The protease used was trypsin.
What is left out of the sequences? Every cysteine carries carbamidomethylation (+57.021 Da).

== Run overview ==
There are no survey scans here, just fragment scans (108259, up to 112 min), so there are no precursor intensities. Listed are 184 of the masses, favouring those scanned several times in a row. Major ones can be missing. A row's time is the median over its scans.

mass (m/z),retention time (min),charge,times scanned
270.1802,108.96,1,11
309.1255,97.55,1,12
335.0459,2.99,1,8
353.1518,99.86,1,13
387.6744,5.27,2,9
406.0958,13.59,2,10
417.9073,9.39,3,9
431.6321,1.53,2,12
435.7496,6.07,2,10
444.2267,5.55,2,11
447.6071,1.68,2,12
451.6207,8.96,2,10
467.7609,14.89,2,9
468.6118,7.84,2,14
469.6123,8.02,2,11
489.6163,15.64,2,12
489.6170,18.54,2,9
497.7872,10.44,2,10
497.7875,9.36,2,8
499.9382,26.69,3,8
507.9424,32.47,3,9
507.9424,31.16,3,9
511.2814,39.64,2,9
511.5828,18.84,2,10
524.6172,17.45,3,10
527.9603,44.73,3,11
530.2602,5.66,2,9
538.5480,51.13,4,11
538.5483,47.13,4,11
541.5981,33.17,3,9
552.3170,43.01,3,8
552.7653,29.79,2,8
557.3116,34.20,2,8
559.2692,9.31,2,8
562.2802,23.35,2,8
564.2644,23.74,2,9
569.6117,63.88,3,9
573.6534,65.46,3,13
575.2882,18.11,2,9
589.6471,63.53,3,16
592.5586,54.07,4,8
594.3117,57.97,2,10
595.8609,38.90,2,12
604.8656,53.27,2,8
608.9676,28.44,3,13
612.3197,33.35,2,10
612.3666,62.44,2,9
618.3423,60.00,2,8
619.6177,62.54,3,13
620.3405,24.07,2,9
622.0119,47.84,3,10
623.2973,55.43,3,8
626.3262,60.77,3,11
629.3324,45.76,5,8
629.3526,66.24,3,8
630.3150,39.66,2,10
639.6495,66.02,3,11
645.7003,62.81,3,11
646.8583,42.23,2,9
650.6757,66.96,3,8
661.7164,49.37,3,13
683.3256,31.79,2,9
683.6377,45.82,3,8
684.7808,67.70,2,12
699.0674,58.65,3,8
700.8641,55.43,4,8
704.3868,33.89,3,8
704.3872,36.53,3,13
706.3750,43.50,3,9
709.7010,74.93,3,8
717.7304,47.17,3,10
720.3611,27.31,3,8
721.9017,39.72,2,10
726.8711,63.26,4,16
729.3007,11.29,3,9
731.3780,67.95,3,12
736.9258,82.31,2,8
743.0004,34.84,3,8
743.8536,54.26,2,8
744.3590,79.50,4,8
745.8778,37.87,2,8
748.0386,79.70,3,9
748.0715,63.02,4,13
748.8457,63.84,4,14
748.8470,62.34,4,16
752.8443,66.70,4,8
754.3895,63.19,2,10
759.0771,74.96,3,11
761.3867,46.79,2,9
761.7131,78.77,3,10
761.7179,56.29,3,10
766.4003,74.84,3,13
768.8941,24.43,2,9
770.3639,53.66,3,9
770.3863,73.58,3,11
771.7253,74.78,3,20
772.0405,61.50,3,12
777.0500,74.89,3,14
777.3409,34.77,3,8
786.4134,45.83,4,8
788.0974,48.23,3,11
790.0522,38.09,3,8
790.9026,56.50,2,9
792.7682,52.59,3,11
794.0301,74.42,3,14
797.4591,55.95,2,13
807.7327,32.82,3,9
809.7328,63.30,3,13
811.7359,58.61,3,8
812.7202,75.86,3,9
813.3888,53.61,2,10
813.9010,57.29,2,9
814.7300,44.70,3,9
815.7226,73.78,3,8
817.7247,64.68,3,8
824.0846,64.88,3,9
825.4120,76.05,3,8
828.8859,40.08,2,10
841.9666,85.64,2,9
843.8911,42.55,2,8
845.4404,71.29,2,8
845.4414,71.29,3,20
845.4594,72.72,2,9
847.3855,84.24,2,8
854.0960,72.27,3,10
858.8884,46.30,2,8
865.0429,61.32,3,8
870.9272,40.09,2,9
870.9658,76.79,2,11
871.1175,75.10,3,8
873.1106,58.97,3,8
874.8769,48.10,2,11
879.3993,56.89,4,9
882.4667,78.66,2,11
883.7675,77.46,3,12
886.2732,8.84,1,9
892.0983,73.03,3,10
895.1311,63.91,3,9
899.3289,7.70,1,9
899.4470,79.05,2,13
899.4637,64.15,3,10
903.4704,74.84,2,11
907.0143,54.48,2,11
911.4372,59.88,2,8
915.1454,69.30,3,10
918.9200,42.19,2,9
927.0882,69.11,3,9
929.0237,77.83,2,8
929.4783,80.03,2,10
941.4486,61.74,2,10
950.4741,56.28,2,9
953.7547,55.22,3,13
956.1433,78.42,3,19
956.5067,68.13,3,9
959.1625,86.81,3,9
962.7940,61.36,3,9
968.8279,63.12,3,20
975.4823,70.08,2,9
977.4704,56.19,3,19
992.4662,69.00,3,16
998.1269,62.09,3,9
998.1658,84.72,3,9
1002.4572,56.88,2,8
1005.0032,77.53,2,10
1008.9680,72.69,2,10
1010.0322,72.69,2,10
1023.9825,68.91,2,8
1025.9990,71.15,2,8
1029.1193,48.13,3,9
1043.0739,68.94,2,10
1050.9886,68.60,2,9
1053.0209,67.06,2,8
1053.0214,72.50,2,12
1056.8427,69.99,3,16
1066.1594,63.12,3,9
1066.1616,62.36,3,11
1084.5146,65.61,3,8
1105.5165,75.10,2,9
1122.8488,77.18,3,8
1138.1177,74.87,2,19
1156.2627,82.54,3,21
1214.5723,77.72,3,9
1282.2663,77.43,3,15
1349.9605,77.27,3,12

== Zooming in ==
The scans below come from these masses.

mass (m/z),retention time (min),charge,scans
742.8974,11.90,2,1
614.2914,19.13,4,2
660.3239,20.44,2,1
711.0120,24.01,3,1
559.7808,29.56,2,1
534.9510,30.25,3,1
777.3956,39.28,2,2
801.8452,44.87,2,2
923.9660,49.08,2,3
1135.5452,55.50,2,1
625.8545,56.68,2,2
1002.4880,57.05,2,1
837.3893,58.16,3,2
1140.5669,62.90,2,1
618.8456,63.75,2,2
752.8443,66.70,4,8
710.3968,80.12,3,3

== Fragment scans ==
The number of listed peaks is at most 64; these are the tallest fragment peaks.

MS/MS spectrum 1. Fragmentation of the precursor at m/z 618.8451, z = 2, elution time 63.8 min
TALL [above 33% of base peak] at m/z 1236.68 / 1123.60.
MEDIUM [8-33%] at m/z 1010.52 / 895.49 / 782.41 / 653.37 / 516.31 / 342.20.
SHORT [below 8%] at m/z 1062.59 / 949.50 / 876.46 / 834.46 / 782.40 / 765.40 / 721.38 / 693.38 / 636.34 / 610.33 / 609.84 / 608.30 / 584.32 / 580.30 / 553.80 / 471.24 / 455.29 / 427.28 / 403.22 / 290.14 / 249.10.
Matched peaks: 290.14 [y2], 403.22 [y3], 516.31 [y4], 653.37 [y5], 782.41 [y6], 895.49 [y7], 1010.52 [y8], 1123.60 [y9], 342.20 [b3], 455.29 [b4], 584.32 [b5], 721.38 [b6], 834.46 [b7], 1062.59 [b9], 636.34 [y5-NH3], 553.80 [y9-NH3++], 693.38 [a6], 609.84 [parent-H2O++], 610.33 [parent-NH3++], 1236.68 [parent]
Assignment: ILDIEHLLDR (prob. 99%)

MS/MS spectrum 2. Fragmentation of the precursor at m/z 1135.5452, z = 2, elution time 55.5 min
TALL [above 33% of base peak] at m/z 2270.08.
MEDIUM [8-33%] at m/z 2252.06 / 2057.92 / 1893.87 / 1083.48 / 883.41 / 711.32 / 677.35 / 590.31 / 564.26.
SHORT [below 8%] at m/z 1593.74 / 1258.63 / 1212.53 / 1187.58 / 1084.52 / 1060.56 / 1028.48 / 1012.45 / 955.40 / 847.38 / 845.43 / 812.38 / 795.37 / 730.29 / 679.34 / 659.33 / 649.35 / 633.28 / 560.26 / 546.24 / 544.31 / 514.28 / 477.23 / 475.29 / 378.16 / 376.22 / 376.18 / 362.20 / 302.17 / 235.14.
Matched peaks: 376.18 [y3], 477.23 [y4], 564.26 [y5], 711.32 [y6], 812.38 [y7], 883.41 [y8], 1012.45 [y9], 1083.48 [y10], 1212.53 [y11], 1593.74 [y15], 2057.92 [y19], 376.22 [b3], 475.29 [b4], 590.31 [b5], 677.35 [b6], 845.43 [b8], 1187.58 [b11], 1258.63 [b12], 546.24 [y5-H2O], 659.33 [b6-H2O], 2270.08 [parent], 378.16 [internal YVD]
Assignment: IVYVDSPANVEAEATFSTDNK (prob. 65%); else LVYVDSPANVEAEATFSTDNK (prob. 35%)
I/L variants: identical fragment masses.

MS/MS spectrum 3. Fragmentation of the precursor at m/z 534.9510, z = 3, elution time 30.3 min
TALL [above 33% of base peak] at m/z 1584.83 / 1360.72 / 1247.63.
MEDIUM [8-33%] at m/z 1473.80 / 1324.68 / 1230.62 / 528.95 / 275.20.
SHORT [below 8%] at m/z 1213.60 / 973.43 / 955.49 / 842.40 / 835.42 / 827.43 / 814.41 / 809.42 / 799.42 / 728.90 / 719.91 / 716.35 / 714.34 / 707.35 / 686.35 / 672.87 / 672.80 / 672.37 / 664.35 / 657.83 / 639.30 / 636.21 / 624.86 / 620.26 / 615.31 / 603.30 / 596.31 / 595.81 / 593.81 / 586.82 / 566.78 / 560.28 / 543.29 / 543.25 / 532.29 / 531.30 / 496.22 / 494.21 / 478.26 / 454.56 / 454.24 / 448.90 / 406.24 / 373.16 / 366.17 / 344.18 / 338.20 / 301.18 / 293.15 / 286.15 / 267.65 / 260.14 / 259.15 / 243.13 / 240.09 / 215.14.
Matched peaks: 275.20 [y2], 406.24 [y3], 595.81 [y9++], 1247.63 [y10], 1360.72 [y11], 454.24 [y11+++], 1473.80 [y12], 243.13 [b2], 827.43 [b7], 1230.62 [y10-NH3], 615.31 [y10-H2O++], 728.90 [y12-NH3++], 338.20 [b3-H2O], 809.42 [b7-H2O], 215.14 [a2], 799.42 [a7], 528.95 [parent-H2O+++], 596.31 [y9++ isotope]
Assignment: ELLGERELEQMKK (prob. 95%)

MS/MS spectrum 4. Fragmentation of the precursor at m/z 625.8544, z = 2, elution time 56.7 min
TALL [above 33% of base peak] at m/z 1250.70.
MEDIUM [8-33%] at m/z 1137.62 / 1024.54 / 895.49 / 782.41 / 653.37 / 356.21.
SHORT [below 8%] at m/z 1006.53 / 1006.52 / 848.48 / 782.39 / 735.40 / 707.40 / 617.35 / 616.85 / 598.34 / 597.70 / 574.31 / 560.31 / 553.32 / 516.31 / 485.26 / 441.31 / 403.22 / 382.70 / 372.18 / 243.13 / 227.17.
Matched peaks: nothing assigned
Assignment: unidentified

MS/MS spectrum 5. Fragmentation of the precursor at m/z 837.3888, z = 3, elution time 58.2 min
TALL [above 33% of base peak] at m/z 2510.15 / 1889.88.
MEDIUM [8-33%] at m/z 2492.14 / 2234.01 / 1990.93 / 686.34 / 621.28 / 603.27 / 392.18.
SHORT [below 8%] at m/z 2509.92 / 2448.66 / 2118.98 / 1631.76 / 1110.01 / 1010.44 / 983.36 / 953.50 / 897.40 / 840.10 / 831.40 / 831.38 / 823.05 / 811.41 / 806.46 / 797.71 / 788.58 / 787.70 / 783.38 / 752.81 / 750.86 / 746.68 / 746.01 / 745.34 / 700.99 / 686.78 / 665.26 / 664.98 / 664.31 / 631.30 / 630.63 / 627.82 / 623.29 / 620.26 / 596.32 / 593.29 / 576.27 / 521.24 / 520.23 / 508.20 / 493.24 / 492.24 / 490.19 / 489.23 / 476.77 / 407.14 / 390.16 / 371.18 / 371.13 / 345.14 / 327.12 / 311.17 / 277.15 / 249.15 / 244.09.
Matched peaks: 686.34 [y12++], 750.86 [y13++], 1889.88 [y16], 1990.93 [y17], 2118.98 [y19], 2234.01 [y20], 745.34 [y20+++], 277.15 [b2], 392.18 [b3], 520.23 [b5], 621.28 [b6], 1010.44 [b9], 603.27 [b6-H2O], 492.24 [a5], 593.29 [a6], 831.38 [parent-H2O+++], 2510.15 [parent], 345.14 [internal DGAT]
Assignment: YIDGATPYEEPCYGHLADAVIR (prob. 90%)

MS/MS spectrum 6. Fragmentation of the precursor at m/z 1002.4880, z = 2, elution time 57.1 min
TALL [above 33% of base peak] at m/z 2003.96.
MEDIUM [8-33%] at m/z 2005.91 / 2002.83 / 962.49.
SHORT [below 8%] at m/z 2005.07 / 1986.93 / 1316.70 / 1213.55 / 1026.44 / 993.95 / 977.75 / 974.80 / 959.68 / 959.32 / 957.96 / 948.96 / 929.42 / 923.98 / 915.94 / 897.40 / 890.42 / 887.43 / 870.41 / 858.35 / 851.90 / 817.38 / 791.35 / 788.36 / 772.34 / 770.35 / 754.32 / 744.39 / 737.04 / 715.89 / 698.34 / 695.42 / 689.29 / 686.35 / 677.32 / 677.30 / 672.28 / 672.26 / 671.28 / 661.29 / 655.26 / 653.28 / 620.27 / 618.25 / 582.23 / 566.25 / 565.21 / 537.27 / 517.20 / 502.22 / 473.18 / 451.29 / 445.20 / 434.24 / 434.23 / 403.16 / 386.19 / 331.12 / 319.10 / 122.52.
Matched peaks: 434.23 [y4], 677.32 [y7], 791.35 [y8], 890.42 [y9], 744.39 [y15++], 403.16 [b3], 517.20 [b4], 618.25 [b5], 689.29 [b6], 788.36 [b7], 887.43 [b8], 957.96 [b18++], 671.28 [b6-H2O], 672.26 [b6-NH3], 770.35 [b7-H2O], 870.41 [b8-NH3], 948.96 [b18-H2O++], 2003.96 [parent]
Assignment: ECINTAVVNIVNGADKESA (prob. 99%)

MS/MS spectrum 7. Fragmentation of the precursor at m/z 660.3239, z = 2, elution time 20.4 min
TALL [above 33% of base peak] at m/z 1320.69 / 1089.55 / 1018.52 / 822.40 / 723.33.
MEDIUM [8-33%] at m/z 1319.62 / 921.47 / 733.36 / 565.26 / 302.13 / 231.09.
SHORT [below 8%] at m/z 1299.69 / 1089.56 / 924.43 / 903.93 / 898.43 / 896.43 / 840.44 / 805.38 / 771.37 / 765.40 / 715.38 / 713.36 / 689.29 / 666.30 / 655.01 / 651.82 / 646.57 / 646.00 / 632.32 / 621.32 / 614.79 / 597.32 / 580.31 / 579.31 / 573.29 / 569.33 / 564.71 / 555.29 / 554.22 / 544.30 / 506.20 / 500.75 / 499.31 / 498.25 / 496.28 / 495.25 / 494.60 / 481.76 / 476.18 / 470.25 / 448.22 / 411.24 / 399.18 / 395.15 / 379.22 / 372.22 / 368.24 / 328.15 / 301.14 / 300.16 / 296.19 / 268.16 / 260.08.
Matched peaks: 565.26 [y5], 666.30 [y6], 723.33 [y7], 822.40 [y8], 921.47 [y9], 1018.52 [y10], 1089.56 [y11], 231.09 [b2], 302.13 [b3], 399.18 [b4], 498.25 [b5], 597.32 [b6], 805.38 [y8-NH3], 500.75 [y10-H2O++], 579.31 [b6-H2O], 569.33 [a6], 651.82 [parent-NH3++], 296.19 [internal PVV]
Assignment: TEAPVVGTGMETK (prob. 99%)

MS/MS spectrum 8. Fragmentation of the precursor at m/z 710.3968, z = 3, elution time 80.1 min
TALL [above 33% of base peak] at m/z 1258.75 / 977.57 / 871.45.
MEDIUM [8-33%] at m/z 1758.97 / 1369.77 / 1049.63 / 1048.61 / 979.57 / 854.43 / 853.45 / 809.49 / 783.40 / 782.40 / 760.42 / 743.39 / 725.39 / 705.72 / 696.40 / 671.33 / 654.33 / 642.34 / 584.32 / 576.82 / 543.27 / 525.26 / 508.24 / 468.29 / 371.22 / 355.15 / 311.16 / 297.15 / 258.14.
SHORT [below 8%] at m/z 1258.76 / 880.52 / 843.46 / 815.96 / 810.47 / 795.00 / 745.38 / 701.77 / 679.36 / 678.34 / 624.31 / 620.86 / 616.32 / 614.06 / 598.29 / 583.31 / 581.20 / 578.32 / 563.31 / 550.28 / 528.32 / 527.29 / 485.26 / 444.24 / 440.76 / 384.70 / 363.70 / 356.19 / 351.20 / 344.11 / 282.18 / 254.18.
Matched peaks: 468.29 [y4], 583.31 [y5], 696.40 [y6], 809.49 [y7], 880.52 [y8], 440.76 [y8++], 977.57 [y9], 1048.61 [y10], 1258.75 [y12], 1758.97 [y17], 258.14 [b3], 371.22 [b4], 543.27 [b6], 642.34 [b7], 743.39 [b8], 871.45 [b9], 679.36 [y6-NH3], 620.86 [y12-H2O++], 1369.77 [y13-NH3], 525.26 [b6-H2O], 725.39 [b8-H2O], 853.45 [b9-H2O], 854.43 [b9-NH3]
Assignment: SLGIGDVTQPLAPAIIDALHK (prob. 99%)

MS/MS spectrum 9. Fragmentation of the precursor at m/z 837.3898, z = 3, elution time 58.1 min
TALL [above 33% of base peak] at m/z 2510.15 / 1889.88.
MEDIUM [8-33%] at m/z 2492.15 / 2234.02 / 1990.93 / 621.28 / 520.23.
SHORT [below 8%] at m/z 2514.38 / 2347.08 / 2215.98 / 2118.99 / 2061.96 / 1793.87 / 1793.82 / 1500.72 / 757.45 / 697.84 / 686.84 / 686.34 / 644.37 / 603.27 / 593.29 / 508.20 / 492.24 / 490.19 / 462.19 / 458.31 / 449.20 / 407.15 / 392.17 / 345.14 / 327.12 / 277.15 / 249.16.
The same precursor as scan 5 and at about the same time. Shared peaks include scan 5's b3, b5, b6, y12++, y16, y17, y19 and y20.
Matched peaks: 458.31 [y4], 644.37 [y6], 757.45 [y7], 686.34 [y12++], 1500.72 [y13], 1889.88 [y16], 1990.93 [y17], 2061.96 [y18], 2118.99 [y19], 2234.02 [y20], 2347.08 [y21], 277.15 [b2], 392.17 [b3], 449.20 [b4], 520.23 [b5], 621.28 [b6], 2215.98 [y20-H2O], 603.27 [b6-H2O], 249.16 [a2], 593.29 [a6], 2510.15 [parent], 345.14 [internal DGAT], 686.84 [y12++ isotope]
Assignment: YIDGATPYEEPCYGHLADAVIR (prob. 99%)

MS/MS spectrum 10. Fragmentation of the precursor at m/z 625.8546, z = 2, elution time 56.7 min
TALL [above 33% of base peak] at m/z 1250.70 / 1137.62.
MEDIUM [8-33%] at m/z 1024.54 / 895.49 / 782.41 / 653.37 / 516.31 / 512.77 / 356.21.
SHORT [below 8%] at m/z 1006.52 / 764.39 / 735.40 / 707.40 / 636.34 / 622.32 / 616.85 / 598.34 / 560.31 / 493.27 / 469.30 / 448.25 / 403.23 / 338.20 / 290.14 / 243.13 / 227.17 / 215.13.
Matched peaks: nothing assigned
Assignment: none found

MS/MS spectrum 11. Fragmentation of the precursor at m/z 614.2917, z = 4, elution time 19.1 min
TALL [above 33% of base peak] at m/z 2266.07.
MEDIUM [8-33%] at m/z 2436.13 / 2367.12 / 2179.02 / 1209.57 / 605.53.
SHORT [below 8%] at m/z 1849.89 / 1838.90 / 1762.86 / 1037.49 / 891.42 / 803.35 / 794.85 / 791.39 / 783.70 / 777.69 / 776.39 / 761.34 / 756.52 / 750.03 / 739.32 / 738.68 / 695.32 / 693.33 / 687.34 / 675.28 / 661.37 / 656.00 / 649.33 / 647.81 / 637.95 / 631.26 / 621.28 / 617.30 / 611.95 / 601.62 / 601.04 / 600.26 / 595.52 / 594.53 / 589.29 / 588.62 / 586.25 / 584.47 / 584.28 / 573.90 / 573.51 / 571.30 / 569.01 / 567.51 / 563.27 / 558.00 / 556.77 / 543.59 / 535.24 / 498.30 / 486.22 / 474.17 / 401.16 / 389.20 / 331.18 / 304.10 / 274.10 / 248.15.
Matched peaks: 498.30 [y4], 661.37 [y5], 331.18 [y5++], 776.39 [y6], 891.42 [y7], 589.29 [y10++], 761.34 [y13++], 1762.86 [y15], 1849.89 [y16], 617.30 [y16+++], 693.33 [y18+++], 2179.02 [y19], 2266.07 [y20], 2367.12 [y21], 695.32 [y12-H2O++]
Assignment: STSTDISIKNDDGTKDDYHLTK (prob. 99%)

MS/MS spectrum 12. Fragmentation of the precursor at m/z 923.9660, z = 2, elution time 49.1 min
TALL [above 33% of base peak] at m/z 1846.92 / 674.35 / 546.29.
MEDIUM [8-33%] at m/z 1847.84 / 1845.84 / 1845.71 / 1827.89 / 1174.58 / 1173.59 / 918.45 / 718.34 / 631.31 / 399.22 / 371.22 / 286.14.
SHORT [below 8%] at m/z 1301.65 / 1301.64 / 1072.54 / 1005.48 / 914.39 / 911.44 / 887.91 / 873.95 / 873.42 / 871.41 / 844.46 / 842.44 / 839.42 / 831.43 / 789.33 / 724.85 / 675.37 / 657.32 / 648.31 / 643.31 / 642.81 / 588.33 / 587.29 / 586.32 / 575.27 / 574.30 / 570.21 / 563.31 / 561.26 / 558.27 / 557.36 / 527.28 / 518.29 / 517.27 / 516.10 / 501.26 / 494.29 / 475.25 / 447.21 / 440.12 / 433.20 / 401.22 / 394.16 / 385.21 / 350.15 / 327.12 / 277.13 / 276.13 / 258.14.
Matched peaks: 517.27 [y4], 574.30 [y5], 631.31 [y6], 718.34 [y7], 831.43 [y8], 918.45 [y9], 1005.48 [y10], 1173.59 [y12], 587.29 [y12++], 1301.65 [y13], 724.85 [y14++], 286.14 [b3], 399.22 [b4], 546.29 [b5], 674.35 [b6], 842.44 [b8], 642.81 [y13-NH3++], 657.32 [b6-NH3], 911.44 [b9-H2O], 258.14 [a3], 518.29 [a5], 1846.92 [parent], 475.25 [internal VDIF], 643.31 [y13-NH3++ isotope]
Assignment: AVDIFQPASSLSGGNQQK (prob. 99%)

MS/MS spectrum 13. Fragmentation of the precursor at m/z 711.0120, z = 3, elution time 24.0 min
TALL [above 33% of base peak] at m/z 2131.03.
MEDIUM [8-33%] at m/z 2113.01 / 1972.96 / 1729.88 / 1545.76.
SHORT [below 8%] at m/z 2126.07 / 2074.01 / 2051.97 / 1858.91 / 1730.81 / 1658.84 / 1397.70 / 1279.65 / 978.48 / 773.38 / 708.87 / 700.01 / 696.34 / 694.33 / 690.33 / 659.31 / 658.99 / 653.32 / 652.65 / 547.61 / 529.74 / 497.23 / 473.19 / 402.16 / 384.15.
Matched peaks: 1279.65 [y13], 708.87 [y14++], 1545.76 [y15], 773.38 [y15++], 1658.84 [y16], 1729.88 [y17], 1858.91 [y18], 1972.96 [y19], 2074.01 [y20], 402.16 [b4], 473.19 [b5], 978.48 [y19-NH3++], 384.15 [b4-H2O], 2131.03 [parent]
Assignment: GTNEALEHPHTGGEDALLAAK (prob. 90%)

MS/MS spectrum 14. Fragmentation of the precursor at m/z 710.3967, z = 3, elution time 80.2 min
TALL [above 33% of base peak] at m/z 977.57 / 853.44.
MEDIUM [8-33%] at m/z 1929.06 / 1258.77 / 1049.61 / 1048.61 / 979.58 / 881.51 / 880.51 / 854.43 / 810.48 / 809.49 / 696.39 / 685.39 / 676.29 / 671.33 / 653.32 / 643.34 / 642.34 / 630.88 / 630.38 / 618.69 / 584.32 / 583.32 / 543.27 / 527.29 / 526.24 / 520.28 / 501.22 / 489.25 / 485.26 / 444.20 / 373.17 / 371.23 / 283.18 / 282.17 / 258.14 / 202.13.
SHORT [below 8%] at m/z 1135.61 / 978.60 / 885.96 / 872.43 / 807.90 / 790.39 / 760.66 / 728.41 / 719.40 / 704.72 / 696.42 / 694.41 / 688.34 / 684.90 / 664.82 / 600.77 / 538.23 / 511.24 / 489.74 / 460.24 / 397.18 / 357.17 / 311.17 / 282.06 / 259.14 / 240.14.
The same precursor as scan 8 and at about the same time. The peaks in common include that scan's b7, y5, y6, y7, y8, y9, y10 and y12.
Matched peaks: 583.32 [y5], 696.39 [y6], 809.49 [y7], 880.51 [y8], 977.57 [y9], 1048.61 [y10], 1258.77 [y12], 1929.06 [y19], 258.14 [b3], 371.23 [b4], 543.27 [b6], 642.34 [b7], 684.90 [y13-H2O++], 685.39 [y13-NH3++], 240.14 [b3-H2O], 853.44 [b9-H2O], 854.43 [b9-NH3], 1135.61 [b12-NH3], 704.72 [parent-NH3+++], 373.17 [internal GDVT], 444.20 [internal DVTQ], 881.51 [y8 isotope], 1049.61 [y10 isotope]
Assignment: SLGIGDVTQPLAPAIIDALHK (prob. 99%)

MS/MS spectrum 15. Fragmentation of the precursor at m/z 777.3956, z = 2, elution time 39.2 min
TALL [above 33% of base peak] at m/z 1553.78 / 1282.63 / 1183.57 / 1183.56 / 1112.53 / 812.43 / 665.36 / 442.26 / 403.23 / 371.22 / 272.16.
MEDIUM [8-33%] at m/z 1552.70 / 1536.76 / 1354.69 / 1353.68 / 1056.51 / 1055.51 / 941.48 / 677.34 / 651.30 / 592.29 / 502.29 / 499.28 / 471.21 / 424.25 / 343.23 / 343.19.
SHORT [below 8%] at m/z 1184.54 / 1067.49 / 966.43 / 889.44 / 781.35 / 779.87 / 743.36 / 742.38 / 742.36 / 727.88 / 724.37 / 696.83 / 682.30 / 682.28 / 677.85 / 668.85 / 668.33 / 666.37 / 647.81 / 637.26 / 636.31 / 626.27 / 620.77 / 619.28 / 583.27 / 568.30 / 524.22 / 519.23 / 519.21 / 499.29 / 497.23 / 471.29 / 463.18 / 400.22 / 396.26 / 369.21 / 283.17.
Matched peaks: 403.23 [y4], 502.29 [y5], 665.36 [y6], 812.43 [y7], 941.48 [y8], 1055.51 [y9], 1112.53 [y10], 1183.57 [y11], 592.29 [y11++], 1282.63 [y12], 1353.68 [y13], 677.34 [y13++], 272.16 [b3], 371.22 [b4], 442.26 [b5], 499.29 [b6], 742.38 [b8], 889.44 [b9], 583.27 [y11-H2O++], 668.33 [y13-H2O++], 424.25 [b5-H2O], 724.37 [b8-H2O], 343.23 [a4], 471.29 [a6], 1553.78 [parent], 1056.51 [y9 isotope]
Assignment: TVAVAGNEFYVNAAK (prob. 99%)

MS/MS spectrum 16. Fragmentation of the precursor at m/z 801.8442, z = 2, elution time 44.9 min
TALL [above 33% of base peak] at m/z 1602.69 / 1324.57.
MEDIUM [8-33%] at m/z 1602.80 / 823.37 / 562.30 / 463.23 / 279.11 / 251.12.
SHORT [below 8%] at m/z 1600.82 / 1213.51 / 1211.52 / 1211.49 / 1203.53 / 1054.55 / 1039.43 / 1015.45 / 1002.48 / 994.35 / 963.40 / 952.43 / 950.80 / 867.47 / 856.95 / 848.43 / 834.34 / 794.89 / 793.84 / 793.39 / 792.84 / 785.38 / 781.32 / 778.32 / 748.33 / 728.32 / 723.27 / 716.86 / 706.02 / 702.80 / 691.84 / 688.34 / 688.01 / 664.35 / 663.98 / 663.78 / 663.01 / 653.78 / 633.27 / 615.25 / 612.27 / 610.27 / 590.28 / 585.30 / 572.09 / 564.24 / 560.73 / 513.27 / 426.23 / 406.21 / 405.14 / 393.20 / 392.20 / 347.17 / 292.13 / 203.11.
Matched peaks: 406.21 [y4], 463.23 [y5], 562.30 [y6], 823.37 [y8], 1039.43 [y10], 1211.49 [y12], 1324.57 [y13], 728.32 [y14++], 279.11 [b2], 392.20 [b3], 564.24 [b5], 653.78 [y13-H2O++], 633.27 [b6-H2O], 251.12 [a2], 792.84 [parent-H2O++], 1602.69 [parent]
Assignment: FMLGDSECTVGGMAK (prob. 99%)

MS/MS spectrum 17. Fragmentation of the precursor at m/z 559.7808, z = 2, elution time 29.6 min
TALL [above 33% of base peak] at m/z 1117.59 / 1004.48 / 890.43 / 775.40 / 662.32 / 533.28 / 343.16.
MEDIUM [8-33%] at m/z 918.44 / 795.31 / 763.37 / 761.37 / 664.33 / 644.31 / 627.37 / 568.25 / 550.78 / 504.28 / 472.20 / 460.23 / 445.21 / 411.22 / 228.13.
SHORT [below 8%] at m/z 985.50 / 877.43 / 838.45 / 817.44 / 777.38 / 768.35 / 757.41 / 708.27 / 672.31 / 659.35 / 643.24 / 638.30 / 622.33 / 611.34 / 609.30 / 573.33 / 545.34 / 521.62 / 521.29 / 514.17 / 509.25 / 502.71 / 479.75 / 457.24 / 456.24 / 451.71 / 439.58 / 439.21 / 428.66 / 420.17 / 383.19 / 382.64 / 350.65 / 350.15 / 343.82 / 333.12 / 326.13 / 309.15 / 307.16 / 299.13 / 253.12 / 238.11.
Matched peaks: 533.28 [y4], 662.32 [y5], 775.40 [y6], 890.43 [y7], 1004.48 [y8], 343.16 [b3], 456.24 [b4], 644.31 [y5-H2O], 326.13 [b3-NH3], 439.21 [b4-NH3], 568.25 [b5-NH3], 550.78 [parent-NH3++], 472.20 [internal NDIE]
Assignment: INDIEWTAR picked at isotope +1 (prob. 99%)

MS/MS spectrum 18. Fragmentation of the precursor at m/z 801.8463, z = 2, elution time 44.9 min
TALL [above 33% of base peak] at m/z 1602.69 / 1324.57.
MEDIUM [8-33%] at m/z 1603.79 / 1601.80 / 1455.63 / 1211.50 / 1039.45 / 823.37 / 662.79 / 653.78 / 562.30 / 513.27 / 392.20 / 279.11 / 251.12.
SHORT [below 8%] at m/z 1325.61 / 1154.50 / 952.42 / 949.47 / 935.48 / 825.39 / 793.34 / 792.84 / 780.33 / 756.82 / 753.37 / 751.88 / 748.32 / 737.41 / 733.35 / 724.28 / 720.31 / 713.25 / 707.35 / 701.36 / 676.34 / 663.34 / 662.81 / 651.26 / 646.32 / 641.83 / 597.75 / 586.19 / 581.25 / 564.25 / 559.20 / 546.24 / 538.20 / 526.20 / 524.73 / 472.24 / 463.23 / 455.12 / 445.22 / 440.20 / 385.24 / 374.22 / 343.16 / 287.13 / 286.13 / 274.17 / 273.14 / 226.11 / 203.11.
Same precursor as scan 16 and at about the same time. The peaks in common include scan 16's b2, b3, b5, y5, y6, y8, y12 and y13.
Matched peaks: 463.23 [y5], 562.30 [y6], 663.34 [y7], 823.37 [y8], 952.42 [y9], 1039.45 [y10], 1154.50 [y11], 1211.50 [y12], 1324.57 [y13], 662.79 [y13++], 1455.63 [y14], 279.11 [b2], 392.20 [b3], 564.25 [b5], 780.33 [b7], 646.32 [y7-NH3], 597.75 [y12-NH3++], 653.78 [y13-H2O++], 546.24 [b5-H2O], 251.12 [a2], 792.84 [parent-H2O++], 793.34 [parent-NH3++], 1602.69 [parent]
Assignment: FMLGDSECTVGGMAK (prob. 99%)

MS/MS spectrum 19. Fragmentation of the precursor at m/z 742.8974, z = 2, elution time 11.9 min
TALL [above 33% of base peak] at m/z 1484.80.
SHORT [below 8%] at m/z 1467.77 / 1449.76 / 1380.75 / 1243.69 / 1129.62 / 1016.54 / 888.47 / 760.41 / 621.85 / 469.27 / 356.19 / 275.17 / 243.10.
Matched peaks: 275.17 [y2], 760.41 [y6], 888.47 [y7], 1016.54 [y9], 1129.62 [y10], 621.85 [y11++], 356.19 [b3], 469.27 [b4], 1484.80 [parent]
Assignment: NQILGAQKEDIQK (prob. 90%)

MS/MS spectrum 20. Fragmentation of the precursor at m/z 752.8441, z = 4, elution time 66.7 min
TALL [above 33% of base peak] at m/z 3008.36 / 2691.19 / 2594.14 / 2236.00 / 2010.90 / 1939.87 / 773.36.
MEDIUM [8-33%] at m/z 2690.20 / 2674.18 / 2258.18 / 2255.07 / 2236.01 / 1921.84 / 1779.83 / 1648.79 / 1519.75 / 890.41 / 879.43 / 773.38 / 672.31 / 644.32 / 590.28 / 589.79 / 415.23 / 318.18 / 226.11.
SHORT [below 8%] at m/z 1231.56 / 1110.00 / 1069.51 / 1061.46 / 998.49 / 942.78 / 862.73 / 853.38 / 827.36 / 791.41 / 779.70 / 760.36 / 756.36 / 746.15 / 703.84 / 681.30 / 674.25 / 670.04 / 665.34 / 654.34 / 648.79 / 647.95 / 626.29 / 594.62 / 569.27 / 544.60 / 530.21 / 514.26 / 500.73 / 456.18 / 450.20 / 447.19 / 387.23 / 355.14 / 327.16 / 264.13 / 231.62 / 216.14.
Matched peaks: 589.79 [y10++], 703.84 [y12++], 1519.75 [y13], 1648.79 [y14], 1779.83 [y15], 890.41 [y15++], 1939.87 [y16], 2010.90 [y17], 2236.01 [y19], 779.70 [y20+++], 2594.14 [y22], 2691.19 [y23], 318.18 [b3], 415.23 [b4], 672.31 [b6], 773.36 [b7], 998.49 [b9], 1069.51 [b10], 1921.84 [y16-H2O], 1061.46 [y18-NH3++], 1110.00 [y19-NH3++], 2674.18 [y23-NH3], 644.32 [a6], 3008.36 [parent], 355.14 [internal PPC], 681.30 [internal PPCTPQ]
Assignment: IGFPPCTPQACMEILDHYGIDCTGKK (prob. 90%)

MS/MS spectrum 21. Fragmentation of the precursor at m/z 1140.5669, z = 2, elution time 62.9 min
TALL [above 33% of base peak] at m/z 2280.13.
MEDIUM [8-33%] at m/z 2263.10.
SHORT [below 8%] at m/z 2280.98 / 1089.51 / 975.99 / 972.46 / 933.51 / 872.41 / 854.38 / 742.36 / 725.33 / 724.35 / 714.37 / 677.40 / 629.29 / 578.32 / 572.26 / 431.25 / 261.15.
Matched peaks: 261.15 [y2], 431.25 [y4], 578.32 [y5], 677.40 [y6], 933.51 [y9], 975.99 [y19++], 572.26 [b6], 629.29 [b7], 742.36 [b8], 972.46 [b10], 724.35 [b8-H2O], 725.33 [b8-NH3], 854.38 [b9-NH3], 714.37 [a8]
Assignment: LTDGANGIETNNFGAQVFGINK (prob. 90%)

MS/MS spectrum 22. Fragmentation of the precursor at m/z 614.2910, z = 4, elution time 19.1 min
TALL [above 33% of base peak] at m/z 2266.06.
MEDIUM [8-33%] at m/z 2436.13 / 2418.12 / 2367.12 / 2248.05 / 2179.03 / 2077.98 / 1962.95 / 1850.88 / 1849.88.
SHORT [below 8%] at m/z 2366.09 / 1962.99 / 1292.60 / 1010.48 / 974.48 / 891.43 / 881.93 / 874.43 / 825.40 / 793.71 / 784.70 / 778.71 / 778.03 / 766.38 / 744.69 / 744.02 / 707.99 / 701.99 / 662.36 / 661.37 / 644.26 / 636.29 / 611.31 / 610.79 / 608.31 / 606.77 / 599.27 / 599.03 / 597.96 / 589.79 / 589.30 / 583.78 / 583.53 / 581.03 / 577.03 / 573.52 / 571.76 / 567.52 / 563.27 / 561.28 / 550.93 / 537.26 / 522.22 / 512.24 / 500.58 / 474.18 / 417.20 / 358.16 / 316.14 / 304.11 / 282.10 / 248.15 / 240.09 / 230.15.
The same precursor as scan 11 and at about the same time. Recurring here: scan 11's y5, y7, y10++, y16, y19, y20 and y21.
Matched peaks: 661.37 [y5], 891.43 [y7], 589.30 [y10++], 1292.60 [y11], 825.40 [y14++], 881.93 [y15++], 1849.88 [y16], 1962.99 [y17], 2077.98 [y18], 2179.03 [y19], 2266.06 [y20], 2367.12 [y21], 230.15 [y2-H2O], 2248.05 [y20-H2O], 474.18 [b5-H2O], 417.20 [internal STDI], 522.22 [internal KDDY], 589.79 [y10++ isotope], 1850.88 [y16 isotope]
Assignment: STSTDISIKNDDGTKDDYHLTK (prob. 99%)

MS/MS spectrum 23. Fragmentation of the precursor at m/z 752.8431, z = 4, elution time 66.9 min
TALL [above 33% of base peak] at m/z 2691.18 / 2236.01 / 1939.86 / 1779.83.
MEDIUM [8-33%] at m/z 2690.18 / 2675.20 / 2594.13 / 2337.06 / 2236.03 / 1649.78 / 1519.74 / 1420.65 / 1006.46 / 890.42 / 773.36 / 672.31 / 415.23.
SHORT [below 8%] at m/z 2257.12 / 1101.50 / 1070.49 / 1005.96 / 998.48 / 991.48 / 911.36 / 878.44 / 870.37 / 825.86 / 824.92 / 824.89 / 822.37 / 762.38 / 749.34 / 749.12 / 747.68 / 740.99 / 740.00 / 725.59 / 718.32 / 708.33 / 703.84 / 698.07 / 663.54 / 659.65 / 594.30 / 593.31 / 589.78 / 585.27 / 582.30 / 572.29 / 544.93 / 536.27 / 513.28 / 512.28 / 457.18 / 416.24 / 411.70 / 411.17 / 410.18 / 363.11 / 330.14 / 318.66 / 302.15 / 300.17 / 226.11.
The same precursor as scan 20 and at about the same time. Recurring here: that scan's y12++, y13, y15, y15++, y16, y19, y22 and y23.
Matched peaks: 593.31 [y5], 708.33 [y6], 878.44 [y8], 589.78 [y10++], 703.84 [y12++], 1519.74 [y13], 824.89 [y14++], 1779.83 [y15], 890.42 [y15++], 1939.86 [y16], 1005.96 [y17++], 2236.01 [y19], 2337.06 [y20], 2594.13 [y22], 2691.18 [y23], 415.23 [b4], 512.28 [b5], 672.31 [b6], 773.36 [b7], 998.48 [b9], 300.17 [b3-H2O], 363.11 [internal ACM], 457.18 [internal PQAC]
Assignment: IGFPPCTPQACMEILDHYGIDCTGKK (prob. 99%)

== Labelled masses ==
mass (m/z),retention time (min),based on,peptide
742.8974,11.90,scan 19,NQILGAQKEDIQK
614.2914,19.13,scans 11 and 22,STSTDISIKNDDGTKDDYHLTK
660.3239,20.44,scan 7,TEAPVVGTGMETK
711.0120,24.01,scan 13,GTNEALEHPHTGGEDALLAAK
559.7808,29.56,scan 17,INDIEWTAR picked at isotope +1
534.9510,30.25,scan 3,ELLGERELEQMKK
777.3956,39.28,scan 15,TVAVAGNEFYVNAAK
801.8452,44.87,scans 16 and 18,FMLGDSECTVGGMAK
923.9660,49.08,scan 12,AVDIFQPASSLSGGNQQK
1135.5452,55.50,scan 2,IVYVDSPANVEAEATFSTDNK (I or L uncertain)
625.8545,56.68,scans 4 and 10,unassigned
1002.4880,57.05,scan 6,ECINTAVVNIVNGADKESA
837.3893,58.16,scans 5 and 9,YIDGATPYEEPCYGHLADAVIR
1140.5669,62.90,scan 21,LTDGANGIETNNFGAQVFGINK
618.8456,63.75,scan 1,ILDIEHLLDR
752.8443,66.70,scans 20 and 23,IGFPPCTPQACMEILDHYGIDCTGKK
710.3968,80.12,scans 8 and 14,SLGIGDVTQPLAPAIIDALHK